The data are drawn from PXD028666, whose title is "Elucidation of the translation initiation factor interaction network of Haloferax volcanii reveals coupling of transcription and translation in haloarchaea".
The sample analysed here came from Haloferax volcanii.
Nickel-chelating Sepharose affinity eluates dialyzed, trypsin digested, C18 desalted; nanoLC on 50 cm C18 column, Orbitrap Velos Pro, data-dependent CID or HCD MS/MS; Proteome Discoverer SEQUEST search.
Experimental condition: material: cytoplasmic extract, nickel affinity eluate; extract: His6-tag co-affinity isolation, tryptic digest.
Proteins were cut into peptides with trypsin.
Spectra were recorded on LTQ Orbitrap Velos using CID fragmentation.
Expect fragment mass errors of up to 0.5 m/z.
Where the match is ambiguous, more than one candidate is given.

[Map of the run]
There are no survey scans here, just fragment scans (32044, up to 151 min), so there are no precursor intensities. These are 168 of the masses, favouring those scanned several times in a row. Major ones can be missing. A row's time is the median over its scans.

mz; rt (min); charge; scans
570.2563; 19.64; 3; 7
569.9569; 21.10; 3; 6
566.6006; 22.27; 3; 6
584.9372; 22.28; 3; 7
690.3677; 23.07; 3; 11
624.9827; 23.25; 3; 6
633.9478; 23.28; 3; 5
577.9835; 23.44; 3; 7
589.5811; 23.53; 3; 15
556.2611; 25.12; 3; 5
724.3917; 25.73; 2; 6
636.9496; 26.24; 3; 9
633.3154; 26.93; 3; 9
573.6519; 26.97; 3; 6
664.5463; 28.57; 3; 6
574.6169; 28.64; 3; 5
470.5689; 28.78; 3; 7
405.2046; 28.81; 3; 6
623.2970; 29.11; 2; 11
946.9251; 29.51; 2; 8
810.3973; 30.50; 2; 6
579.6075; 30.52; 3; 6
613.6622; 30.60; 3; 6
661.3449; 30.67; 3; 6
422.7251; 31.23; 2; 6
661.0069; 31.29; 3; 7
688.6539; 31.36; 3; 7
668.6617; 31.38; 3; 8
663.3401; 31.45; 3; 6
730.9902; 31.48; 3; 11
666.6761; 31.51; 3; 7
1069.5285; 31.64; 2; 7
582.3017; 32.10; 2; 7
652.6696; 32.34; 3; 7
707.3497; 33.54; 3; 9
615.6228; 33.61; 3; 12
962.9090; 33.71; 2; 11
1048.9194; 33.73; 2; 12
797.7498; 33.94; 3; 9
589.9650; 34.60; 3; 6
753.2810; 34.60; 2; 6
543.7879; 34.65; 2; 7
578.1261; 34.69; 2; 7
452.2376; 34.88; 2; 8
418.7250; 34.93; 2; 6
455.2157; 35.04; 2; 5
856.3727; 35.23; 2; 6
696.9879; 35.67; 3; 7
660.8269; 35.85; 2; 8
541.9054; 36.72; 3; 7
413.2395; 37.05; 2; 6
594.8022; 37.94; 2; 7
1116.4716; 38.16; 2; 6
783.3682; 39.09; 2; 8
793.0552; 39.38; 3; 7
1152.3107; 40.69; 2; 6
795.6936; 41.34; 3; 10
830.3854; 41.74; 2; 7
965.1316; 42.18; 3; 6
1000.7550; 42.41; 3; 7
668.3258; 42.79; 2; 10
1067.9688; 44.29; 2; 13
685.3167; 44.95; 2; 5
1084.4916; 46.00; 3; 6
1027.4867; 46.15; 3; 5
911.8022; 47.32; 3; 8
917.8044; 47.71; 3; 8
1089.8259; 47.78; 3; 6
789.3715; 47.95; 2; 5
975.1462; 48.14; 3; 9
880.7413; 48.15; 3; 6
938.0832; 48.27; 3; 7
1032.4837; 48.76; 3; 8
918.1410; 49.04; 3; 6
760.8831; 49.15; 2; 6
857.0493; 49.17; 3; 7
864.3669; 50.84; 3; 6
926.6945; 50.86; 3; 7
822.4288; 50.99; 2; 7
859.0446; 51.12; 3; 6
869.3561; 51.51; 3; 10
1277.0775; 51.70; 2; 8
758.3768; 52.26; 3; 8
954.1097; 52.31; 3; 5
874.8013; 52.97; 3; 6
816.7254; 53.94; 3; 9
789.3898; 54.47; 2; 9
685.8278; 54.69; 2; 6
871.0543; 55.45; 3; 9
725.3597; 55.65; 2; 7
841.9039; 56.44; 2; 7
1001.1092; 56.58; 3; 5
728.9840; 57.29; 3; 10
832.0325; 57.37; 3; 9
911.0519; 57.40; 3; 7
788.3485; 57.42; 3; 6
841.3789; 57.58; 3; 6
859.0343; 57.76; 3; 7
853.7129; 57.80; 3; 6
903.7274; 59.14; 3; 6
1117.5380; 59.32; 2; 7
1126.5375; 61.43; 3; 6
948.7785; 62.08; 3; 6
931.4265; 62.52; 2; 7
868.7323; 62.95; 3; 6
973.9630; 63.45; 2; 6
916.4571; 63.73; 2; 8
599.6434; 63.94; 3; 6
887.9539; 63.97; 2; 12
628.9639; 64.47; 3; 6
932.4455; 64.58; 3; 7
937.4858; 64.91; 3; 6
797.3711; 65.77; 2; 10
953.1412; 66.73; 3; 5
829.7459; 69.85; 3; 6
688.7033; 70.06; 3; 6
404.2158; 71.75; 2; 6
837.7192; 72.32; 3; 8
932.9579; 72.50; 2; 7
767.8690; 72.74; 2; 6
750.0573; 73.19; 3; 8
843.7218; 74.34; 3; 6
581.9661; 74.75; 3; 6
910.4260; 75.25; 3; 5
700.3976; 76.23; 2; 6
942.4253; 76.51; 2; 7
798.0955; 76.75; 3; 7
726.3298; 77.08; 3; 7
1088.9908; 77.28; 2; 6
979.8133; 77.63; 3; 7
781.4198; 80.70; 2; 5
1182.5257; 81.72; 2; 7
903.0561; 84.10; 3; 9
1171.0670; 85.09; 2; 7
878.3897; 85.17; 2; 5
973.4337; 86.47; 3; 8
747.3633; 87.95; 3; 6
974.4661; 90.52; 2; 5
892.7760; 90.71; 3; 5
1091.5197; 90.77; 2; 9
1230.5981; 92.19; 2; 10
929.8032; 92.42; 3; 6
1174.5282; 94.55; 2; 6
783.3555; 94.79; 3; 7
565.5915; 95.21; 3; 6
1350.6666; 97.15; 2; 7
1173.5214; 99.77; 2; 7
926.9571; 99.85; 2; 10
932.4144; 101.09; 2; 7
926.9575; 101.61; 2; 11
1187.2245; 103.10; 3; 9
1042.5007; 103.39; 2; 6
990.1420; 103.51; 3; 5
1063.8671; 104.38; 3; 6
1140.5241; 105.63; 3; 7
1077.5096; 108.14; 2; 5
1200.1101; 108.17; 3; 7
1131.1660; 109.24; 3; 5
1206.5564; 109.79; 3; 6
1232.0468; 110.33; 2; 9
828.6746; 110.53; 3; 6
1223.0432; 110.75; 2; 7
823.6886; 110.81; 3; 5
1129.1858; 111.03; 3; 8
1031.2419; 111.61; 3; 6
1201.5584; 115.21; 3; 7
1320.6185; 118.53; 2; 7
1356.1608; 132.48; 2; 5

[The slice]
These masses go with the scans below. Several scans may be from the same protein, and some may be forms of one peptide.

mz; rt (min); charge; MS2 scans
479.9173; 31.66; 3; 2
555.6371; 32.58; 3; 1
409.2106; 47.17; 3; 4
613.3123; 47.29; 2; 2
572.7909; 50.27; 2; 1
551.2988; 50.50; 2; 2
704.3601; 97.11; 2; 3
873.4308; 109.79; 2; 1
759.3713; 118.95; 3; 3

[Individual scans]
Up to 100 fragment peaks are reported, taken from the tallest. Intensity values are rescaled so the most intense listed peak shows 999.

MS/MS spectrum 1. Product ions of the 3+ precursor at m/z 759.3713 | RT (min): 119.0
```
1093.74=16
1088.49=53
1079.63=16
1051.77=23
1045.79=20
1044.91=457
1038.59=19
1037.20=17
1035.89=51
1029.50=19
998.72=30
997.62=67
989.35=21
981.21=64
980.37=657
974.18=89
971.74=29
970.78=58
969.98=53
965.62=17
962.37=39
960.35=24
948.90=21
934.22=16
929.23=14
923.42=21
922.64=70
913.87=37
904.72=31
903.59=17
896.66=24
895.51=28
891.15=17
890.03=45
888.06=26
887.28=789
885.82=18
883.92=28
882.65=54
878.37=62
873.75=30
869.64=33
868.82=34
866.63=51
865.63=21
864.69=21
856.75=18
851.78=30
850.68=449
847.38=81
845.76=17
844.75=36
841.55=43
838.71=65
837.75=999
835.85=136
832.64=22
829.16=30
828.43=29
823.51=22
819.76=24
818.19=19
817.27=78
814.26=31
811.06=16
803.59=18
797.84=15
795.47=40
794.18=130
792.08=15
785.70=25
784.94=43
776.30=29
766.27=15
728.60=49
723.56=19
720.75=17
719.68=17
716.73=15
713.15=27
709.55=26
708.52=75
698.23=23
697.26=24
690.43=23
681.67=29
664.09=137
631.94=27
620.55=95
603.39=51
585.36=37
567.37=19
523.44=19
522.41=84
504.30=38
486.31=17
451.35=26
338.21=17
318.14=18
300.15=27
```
Identified fragments: 451.35 is y3, 522.41 is y4, 708.52 is y5, 795.47 is y6, 882.65 is y7, 997.62 is y8, 620.55 is y11++, 664.09 is y12++, 794.18 is y14++, 837.75 is y15++, 887.28 is y16++, 980.37 is y17++, 1044.91 is y18++, 504.30 is b4, 603.39 is b5, 690.43 is b6, 585.36 is b5-H2O, 523.44 is y4 isotope, 709.55 is y5 isotope, 998.72 is y8 isotope
Top candidate: TSEWVSLFSGGKDSSWALYR
Match confidence: 99%

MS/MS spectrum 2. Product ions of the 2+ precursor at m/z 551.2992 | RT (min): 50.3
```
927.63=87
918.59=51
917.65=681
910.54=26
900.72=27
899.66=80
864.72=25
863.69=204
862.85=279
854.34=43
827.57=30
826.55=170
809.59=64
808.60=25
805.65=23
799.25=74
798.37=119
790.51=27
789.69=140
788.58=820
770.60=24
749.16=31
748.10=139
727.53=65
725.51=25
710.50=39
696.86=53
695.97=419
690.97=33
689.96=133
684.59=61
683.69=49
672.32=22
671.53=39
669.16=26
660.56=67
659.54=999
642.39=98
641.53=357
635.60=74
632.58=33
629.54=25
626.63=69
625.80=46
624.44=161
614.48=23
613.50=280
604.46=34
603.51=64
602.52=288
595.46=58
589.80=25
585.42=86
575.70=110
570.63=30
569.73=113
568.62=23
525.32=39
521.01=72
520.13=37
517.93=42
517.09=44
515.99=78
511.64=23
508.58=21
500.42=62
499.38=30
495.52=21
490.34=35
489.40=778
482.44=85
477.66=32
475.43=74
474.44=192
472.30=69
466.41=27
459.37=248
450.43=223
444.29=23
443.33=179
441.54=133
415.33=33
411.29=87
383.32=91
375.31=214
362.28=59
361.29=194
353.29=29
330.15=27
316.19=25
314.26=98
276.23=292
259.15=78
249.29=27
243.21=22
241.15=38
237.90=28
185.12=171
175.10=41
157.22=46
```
Identified fragments: 276.23 is y2, 375.31 is y3, 489.40 is y4, 602.52 is y5, 659.54 is y6, 788.58 is y7, 917.65 is y8, 459.37 is y8++, 185.12 is b2, 314.26 is b3, 443.33 is b4, 500.42 is b5, 613.50 is b6, 727.53 is b7, 826.55 is b8, 927.63 is b9, 770.60 is y7-H2O, 595.46 is b6-H2O, 710.50 is b7-NH3, 808.60 is b8-H2O, 809.59 is b8-NH3, 910.54 is b9-NH3, 415.33 is a4, 585.42 is y5-NH3 or a6, 899.66 is y8-H2O or a9, 444.29 is b4 isotope, 490.34 is y4 isotope, 603.51 is y5 isotope, 614.48 is b6 isotope, 660.56 is y6 isotope, 789.69 is y7 isotope, 827.57 is b8 isotope, 918.59 is y8 isotope
Top candidate: ALEEGLNVTR
Match confidence: 99%

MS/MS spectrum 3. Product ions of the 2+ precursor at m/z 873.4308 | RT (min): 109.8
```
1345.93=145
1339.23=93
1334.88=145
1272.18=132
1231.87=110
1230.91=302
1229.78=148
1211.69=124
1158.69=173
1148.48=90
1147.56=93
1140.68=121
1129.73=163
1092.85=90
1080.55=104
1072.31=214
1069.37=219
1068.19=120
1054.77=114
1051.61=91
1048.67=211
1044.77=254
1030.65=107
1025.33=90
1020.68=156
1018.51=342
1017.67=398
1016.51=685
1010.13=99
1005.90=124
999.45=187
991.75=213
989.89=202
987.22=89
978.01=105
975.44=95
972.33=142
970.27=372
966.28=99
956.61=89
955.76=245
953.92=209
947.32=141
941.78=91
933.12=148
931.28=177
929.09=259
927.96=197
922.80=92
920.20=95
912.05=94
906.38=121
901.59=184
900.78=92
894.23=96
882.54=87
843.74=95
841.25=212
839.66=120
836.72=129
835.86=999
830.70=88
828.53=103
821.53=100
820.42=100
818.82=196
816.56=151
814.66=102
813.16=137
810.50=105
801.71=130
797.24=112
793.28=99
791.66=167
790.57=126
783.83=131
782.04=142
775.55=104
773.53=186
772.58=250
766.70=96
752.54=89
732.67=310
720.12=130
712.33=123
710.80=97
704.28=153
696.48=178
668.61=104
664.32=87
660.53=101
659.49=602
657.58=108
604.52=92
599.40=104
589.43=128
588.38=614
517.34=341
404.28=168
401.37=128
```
Identified fragments: 404.28 is y3, 517.34 is y4, 588.38 is y5, 659.49 is y6, 772.58 is y7, 901.59 is y8, 1016.51 is y9, 1129.73 is y10, 1230.91 is y11, 1345.93 is y12, 401.37 is b4, 1158.69 is b11, 1229.78 is b12, 599.40 is b6-H2O, 1140.68 is b11-H2O, 1211.69 is b12-H2O, 660.53 is y6 isotope, 1017.67 is y9 isotope, 1231.87 is y11 isotope
Top candidate: TLDADTLDELAALNDR
Match confidence: 99%

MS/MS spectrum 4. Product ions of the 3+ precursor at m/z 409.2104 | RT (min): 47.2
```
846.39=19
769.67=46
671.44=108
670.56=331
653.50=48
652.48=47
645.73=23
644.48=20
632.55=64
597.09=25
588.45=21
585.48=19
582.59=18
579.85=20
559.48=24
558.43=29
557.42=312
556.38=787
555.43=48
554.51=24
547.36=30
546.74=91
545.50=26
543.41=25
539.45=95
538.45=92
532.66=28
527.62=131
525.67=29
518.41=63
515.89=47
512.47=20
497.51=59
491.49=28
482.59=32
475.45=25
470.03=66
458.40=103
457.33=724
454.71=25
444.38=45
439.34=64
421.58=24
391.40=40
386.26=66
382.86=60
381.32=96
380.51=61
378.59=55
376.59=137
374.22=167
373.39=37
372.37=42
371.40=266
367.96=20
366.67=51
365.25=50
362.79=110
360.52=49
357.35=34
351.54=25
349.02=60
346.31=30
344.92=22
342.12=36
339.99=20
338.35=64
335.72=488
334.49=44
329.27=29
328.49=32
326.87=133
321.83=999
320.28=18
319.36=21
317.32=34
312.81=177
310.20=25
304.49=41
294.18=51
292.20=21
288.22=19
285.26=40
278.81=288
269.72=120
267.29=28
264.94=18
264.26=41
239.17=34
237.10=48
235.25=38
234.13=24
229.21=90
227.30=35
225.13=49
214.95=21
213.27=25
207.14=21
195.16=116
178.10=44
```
Identified fragments: 285.26 is y2, 386.26 is y3, 457.33 is y4, 229.21 is y4++, 556.38 is y5, 278.81 is y5++, 527.62 is y9++, 288.22 is b3, 444.38 is b4, 670.56 is b6, 439.34 is y4-H2O, 269.72 is y5-H2O++, 376.59 is b7-H2O++, 458.40 is y4 isotope, 671.44 is b6 isotope
Top candidate: DGDRLLVATHE
Match confidence: 99%

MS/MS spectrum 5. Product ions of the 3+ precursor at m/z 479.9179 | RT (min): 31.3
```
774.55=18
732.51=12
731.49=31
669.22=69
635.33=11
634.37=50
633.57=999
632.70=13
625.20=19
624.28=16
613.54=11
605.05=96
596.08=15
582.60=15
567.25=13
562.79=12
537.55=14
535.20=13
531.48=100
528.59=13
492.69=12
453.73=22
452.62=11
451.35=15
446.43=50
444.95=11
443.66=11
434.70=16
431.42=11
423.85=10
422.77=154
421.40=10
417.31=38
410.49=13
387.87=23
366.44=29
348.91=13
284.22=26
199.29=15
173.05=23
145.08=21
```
Identified fragments: 284.22 is y4++, 417.31 is y6++, 531.48 is y8++, 633.57 is y10++, 422.77 is y10+++, 669.22 is y11++, 446.43 is y11+++, 173.05 is b2, 145.08 is a2, 605.05 is y9++ or b6
Top candidate: TAGFDIHEVRHR
Match confidence: 99%

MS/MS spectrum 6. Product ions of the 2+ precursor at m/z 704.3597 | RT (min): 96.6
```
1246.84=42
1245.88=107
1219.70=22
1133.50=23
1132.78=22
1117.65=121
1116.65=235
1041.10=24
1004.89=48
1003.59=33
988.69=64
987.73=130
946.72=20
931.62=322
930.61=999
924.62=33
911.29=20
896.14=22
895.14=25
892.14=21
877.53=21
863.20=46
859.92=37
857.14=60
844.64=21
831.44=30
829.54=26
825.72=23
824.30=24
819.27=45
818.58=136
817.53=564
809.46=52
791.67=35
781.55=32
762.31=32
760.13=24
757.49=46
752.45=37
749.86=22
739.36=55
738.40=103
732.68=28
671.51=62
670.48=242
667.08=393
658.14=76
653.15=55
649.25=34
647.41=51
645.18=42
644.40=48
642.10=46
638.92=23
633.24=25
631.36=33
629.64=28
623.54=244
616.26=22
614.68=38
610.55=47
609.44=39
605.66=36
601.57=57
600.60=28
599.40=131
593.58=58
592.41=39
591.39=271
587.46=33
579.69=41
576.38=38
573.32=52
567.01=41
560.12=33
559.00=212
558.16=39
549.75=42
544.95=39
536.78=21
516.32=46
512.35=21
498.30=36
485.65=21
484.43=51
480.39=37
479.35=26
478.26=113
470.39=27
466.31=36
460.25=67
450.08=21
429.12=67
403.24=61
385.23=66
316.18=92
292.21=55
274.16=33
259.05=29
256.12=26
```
Identified fragments: 292.21 is y3, 478.26 is y5, 591.39 is y6, 738.40 is y7, 809.46 is y8, 484.43 is b4, 599.40 is b5, 670.48 is b6, 817.53 is b7, 930.61 is b8, 987.73 is b9, 1116.65 is b10, 559.00 is b10++, 1245.88 is b11, 623.54 is b11++, 667.08 is b12++, 274.16 is y3-H2O, 403.24 is y4-H2O, 460.25 is y5-H2O, 573.32 is y6-H2O, 479.35 is y5 isotope, 592.41 is y6 isotope, 600.60 is b5 isotope, 671.51 is b6 isotope, 739.36 is y7 isotope, 818.58 is b7 isotope, 931.62 is b8 isotope, 988.69 is b9 isotope, 1117.65 is b10 isotope, 1246.84 is b11 isotope
Top candidate: LRITDAFLGEESG
Match confidence: 99%

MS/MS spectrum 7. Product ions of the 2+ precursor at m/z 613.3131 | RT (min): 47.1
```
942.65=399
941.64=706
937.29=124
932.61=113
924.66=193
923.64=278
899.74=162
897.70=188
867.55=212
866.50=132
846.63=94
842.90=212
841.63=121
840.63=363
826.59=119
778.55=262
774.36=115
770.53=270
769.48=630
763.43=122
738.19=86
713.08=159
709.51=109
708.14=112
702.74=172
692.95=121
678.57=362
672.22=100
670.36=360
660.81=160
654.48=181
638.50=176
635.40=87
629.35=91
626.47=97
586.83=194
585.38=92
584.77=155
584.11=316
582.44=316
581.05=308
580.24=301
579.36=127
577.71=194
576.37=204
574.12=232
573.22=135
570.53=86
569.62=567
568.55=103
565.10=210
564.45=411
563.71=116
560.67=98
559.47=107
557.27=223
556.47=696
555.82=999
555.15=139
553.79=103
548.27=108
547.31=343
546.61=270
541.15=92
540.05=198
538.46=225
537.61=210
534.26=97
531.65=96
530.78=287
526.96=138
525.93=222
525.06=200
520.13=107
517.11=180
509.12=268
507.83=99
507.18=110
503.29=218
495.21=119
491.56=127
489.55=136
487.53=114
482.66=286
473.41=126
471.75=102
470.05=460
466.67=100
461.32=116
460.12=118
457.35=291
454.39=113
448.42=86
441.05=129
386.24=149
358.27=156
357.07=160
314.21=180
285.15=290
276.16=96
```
The same neutral mass as scan 4, in a different charge state and at about the same time. Recurring here: scan 4's b6, y2, y3, y4 and y5.
Identified fragments: 285.15 is y2, 386.24 is y3, 457.35 is y4, 556.47 is y5, 470.05 is y8++, 555.82 is y10++, 670.36 is b6, 769.48 is b7, 840.63 is b8, 941.64 is b9, 770.53 is b7 isotope, 841.63 is b8 isotope, 942.65 is b9 isotope
Top candidate: DGDRLLVATHE
Match confidence: 99%

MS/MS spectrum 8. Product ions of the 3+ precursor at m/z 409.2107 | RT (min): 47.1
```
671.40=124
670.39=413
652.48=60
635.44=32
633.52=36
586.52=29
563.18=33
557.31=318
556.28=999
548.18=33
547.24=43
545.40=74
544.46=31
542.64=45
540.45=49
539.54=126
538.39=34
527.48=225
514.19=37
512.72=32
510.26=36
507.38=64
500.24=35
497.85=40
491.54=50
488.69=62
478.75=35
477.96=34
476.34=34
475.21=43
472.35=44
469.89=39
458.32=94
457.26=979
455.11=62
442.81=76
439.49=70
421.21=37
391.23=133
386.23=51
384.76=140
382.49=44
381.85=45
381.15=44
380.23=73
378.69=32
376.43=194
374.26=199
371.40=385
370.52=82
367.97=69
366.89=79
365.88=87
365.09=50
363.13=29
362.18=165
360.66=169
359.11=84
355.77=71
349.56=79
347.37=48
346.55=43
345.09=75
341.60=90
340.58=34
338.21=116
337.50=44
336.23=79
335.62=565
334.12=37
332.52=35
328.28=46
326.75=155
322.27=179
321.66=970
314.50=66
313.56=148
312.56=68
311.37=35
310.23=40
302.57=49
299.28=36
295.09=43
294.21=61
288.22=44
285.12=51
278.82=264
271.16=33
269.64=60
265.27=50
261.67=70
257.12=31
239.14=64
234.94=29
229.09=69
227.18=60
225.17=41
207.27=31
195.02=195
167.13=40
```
Same precursor as scan 4 and at about the same time. Recurring here: that scan's b6, y2, y3, y4, y5, y5++ and y9++.
Identified fragments: 285.12 is y2, 386.23 is y3, 457.26 is y4, 556.28 is y5, 278.82 is y5++, 527.48 is y9++, 670.39 is b6, 376.43 is b7-H2O++, 335.62 is b6++ or y6++, 458.32 is y4 isotope, 671.40 is b6 isotope
Top candidate: DGDRLLVATHE
Match confidence: 99%

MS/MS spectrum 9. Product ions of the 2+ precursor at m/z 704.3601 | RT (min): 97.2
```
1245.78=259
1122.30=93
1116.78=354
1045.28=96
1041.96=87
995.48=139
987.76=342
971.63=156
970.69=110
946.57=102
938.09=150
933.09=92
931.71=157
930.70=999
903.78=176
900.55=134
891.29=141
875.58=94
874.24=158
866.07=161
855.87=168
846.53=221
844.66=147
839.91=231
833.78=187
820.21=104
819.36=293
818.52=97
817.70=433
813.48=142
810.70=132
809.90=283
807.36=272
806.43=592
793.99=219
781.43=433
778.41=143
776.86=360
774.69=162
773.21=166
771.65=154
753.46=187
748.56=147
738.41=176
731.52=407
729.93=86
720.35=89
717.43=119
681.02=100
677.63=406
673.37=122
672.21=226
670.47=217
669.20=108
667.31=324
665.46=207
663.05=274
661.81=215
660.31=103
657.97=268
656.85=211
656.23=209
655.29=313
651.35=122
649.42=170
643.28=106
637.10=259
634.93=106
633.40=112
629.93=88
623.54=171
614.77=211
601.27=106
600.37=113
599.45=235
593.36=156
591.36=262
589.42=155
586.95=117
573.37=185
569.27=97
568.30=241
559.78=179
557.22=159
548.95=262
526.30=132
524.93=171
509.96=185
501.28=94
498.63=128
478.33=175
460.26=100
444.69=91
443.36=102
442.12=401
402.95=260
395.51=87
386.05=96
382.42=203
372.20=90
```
Same precursor as scan 6. Recurring here: scan 6's b7, b8, b9, b10, b11, y5, y6 and y7.
Identified fragments: 478.33 is y5, 591.36 is y6, 738.41 is y7, 599.45 is b5, 670.47 is b6, 817.70 is b7, 930.70 is b8, 987.76 is b9, 1116.78 is b10, 1245.78 is b11, 460.26 is y5-H2O, 573.37 is y6-H2O, 970.69 is b9-NH3, 600.37 is b5 isotope, 818.52 is b7 isotope, 931.71 is b8 isotope
Top candidate: LRITDAFLGEESG
Match confidence: 99%

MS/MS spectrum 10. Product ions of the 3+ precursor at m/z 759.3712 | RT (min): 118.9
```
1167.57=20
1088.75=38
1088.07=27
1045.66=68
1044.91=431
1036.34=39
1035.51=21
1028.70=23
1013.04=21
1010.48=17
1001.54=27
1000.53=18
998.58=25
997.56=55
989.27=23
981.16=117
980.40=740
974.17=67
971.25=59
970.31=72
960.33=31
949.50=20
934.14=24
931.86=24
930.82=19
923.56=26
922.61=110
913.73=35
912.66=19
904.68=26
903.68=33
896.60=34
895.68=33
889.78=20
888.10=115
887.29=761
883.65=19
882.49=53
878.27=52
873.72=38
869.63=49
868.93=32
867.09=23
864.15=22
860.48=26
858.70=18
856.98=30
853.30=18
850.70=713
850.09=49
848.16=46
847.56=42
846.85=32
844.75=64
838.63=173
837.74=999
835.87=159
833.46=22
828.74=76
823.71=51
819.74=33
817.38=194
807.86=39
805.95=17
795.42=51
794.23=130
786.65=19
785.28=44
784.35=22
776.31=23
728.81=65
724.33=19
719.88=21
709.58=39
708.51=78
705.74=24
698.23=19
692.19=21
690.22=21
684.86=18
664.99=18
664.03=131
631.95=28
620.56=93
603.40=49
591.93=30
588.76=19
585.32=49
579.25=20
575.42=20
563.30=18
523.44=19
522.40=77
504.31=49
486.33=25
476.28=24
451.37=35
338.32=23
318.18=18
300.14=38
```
Same precursor as scan 1 and at about the same time. The peaks in common include that scan's y8, y11++, y12++, y14++, y15++, y16++, y17++ and y18++.
Identified fragments: 338.32 is y2, 451.37 is y3, 522.40 is y4, 708.51 is y5, 882.49 is y7, 997.56 is y8, 620.56 is y11++, 664.03 is y12++, 794.23 is y14++, 837.74 is y15++, 887.29 is y16++, 980.40 is y17++, 1044.91 is y18++, 504.31 is b4, 603.40 is b5, 922.61 is a8, 523.44 is y4 isotope, 709.58 is y5 isotope, 883.65 is y7 isotope, 998.58 is y8 isotope
Top candidate: TSEWVSLFSGGKDSSWALYR
Match confidence: 99%

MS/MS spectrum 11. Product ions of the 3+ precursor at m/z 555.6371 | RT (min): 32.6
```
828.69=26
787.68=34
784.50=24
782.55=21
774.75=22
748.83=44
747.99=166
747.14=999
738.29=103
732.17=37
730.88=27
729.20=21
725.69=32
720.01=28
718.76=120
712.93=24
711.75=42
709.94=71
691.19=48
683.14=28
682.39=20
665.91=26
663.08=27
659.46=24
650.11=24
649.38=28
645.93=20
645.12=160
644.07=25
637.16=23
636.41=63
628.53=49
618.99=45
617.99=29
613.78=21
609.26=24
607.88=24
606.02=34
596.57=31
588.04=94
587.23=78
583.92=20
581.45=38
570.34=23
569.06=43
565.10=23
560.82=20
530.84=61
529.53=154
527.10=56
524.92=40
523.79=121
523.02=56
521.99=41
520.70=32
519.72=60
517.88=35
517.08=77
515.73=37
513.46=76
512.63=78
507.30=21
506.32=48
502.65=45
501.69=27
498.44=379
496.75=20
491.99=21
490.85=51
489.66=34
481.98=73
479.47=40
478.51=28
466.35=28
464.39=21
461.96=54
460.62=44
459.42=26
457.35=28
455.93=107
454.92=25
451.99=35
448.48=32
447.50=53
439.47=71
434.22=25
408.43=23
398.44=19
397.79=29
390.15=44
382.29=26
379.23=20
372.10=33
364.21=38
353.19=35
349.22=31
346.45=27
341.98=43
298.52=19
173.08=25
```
Relative to scan 5, the neutral mass is about 227.16 Da heavier. The peaks in common include that scan's b2. Shifted by that mass, divided by the ion's charge: scan 5's y8++ to 645.12 (y10++ here), y10++ to 747.14 (y12++ here), y10+++ to 498.44 (y12+++ here).
Identified fragments: 645.12 is y10++, 718.76 is y11++, 747.14 is y12++, 498.44 is y12+++, 173.08 is b2, 738.29 is y12-H2O++ or y12-NH3++
Top candidate: TAGFDIHEVRHRVK
Match confidence: 99%

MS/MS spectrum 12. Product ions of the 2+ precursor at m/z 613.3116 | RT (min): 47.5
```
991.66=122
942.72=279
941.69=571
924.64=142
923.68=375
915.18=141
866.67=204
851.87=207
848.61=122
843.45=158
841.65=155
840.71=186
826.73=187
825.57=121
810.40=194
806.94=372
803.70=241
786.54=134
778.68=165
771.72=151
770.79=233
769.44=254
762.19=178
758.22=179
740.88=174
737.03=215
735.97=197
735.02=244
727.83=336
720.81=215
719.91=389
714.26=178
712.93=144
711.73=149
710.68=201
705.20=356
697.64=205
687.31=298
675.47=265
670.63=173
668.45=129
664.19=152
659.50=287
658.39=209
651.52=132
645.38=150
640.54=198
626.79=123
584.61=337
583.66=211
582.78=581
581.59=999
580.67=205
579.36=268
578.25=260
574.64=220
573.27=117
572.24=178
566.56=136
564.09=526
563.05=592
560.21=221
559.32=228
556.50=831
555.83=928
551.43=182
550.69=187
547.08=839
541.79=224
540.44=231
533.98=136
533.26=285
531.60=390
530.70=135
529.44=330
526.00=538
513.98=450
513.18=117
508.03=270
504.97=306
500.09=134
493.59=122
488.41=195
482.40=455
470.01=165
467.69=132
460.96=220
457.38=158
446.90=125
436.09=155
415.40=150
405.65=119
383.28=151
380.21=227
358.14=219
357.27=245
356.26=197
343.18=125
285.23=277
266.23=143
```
Same neutral mass as scan 4, in a different charge state and at about the same time. Shared peaks include that scan's y2, y4 and y5.
Identified fragments: 285.23 is y2, 457.38 is y4, 556.50 is y5, 555.83 is y10++, 769.44 is b7, 840.71 is b8, 941.69 is b9, 942.72 is b9 isotope
Top candidate: DGDRLLVATHE
Match confidence: 95%

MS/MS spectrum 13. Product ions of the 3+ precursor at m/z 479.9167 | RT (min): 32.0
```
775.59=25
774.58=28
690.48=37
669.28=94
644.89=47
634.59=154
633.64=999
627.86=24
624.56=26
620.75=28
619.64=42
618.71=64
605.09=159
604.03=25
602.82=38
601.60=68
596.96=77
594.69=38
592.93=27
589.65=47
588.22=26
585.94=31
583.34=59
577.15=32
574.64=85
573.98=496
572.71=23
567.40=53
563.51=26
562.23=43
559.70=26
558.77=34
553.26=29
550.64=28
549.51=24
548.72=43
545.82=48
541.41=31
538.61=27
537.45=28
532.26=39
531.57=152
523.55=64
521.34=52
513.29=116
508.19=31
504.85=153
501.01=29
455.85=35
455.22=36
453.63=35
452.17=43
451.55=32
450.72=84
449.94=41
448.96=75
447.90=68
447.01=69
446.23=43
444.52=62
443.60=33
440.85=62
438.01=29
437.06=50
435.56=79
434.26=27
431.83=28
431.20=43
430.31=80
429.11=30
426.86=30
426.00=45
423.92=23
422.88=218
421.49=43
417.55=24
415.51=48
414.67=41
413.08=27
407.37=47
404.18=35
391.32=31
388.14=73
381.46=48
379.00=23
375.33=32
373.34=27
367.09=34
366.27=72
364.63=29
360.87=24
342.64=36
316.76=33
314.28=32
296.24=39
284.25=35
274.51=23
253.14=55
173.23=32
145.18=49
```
The same precursor as scan 5. Shared peaks include that scan's y8++, y10++, y10+++ and y11++.
Identified fragments: 567.40 is y4, 531.57 is y8++, 633.64 is y10++, 422.88 is y10+++, 669.28 is y11++, 605.09 is y9++ or b6
Top candidate: TAGFDIHEVRHR
Match confidence: 80%

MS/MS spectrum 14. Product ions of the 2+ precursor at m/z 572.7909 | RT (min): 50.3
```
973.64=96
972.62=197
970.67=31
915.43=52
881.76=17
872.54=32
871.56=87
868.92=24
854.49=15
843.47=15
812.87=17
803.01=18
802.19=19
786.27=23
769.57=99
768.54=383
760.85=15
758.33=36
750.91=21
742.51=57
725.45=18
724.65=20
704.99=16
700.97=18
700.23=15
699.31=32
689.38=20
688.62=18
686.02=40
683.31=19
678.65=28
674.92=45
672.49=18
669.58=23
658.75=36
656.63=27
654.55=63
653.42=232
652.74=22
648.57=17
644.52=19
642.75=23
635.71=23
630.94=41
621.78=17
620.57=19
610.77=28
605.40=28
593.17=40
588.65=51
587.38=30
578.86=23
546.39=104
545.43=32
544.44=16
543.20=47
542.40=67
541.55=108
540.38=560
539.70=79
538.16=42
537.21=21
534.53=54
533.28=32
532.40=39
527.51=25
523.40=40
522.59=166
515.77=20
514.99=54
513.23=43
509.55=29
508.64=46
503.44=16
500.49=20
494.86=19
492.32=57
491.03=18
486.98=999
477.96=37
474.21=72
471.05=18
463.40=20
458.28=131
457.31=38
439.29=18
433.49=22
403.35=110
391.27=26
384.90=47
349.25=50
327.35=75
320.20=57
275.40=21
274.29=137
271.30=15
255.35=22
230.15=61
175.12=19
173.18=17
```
Identified fragments: 274.29 is y2, 403.35 is y3, 540.38 is y4, 653.42 is y5, 768.54 is y6, 458.28 is y7++, 972.62 is y8, 486.98 is y8++, 522.59 is y9++, 230.15 is b3, 492.32 is b5, 605.40 is b6, 742.51 is b7, 871.56 is b8, 970.67 is b9, 474.21 is b5-H2O, 587.38 is b6-H2O, 349.25 is a4, 541.55 is y4 isotope, 654.55 is y5 isotope, 769.57 is y6 isotope, 872.54 is b8 isotope, 973.64 is y8 isotope
Top candidate: TAGFDIHEVR
Match confidence: 99%

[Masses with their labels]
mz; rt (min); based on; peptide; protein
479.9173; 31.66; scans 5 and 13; TAGFDIHEVRHR; Flagella cluster protein (A0A6C0UZ66)
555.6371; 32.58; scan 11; TAGFDIHEVRHRVK; Flagella cluster protein (A0A6C0UZ66)
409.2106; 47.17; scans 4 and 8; DGDRLLVATHE; Flagella cluster protein (A0A6C0UZ66)
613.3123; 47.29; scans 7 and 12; DGDRLLVATHE; Flagella cluster protein (A0A6C0UZ66)
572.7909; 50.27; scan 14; TAGFDIHEVR; Flagella cluster protein (A0A6C0UZ66)
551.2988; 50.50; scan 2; ALEEGLNVTR; Diphthine--ammonia ligase (A0A8T5CC01)
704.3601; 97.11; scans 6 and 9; LRITDAFLGEESG; Diphthine--ammonia ligase (A0A8T5CC01)
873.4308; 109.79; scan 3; TLDADTLDELAALNDR; Diphthine--ammonia ligase (A0A8T5CC01)
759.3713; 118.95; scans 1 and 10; TSEWVSLFSGGKDSSWALYR; Diphthine--ammonia ligase (A0A8T5CC01)

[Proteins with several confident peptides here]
- Scans 1, 2, 3, 6, 9 and 10: 4 peptides of Diphthine--ammonia ligase (JK351_10875, A0A8T5CC01). These scans cover residues 2-31, 172-187 and 228-240 of its 240 residues.
- Scans 4, 5, 7, 8, 11, 12 and 14: 4 peptides of Flagella cluster protein (FQA18_07420, A0A6C0UZ66). These scans cover residues 2-15 and 67-77 of its 77 residues. Scan 13 may belong here too.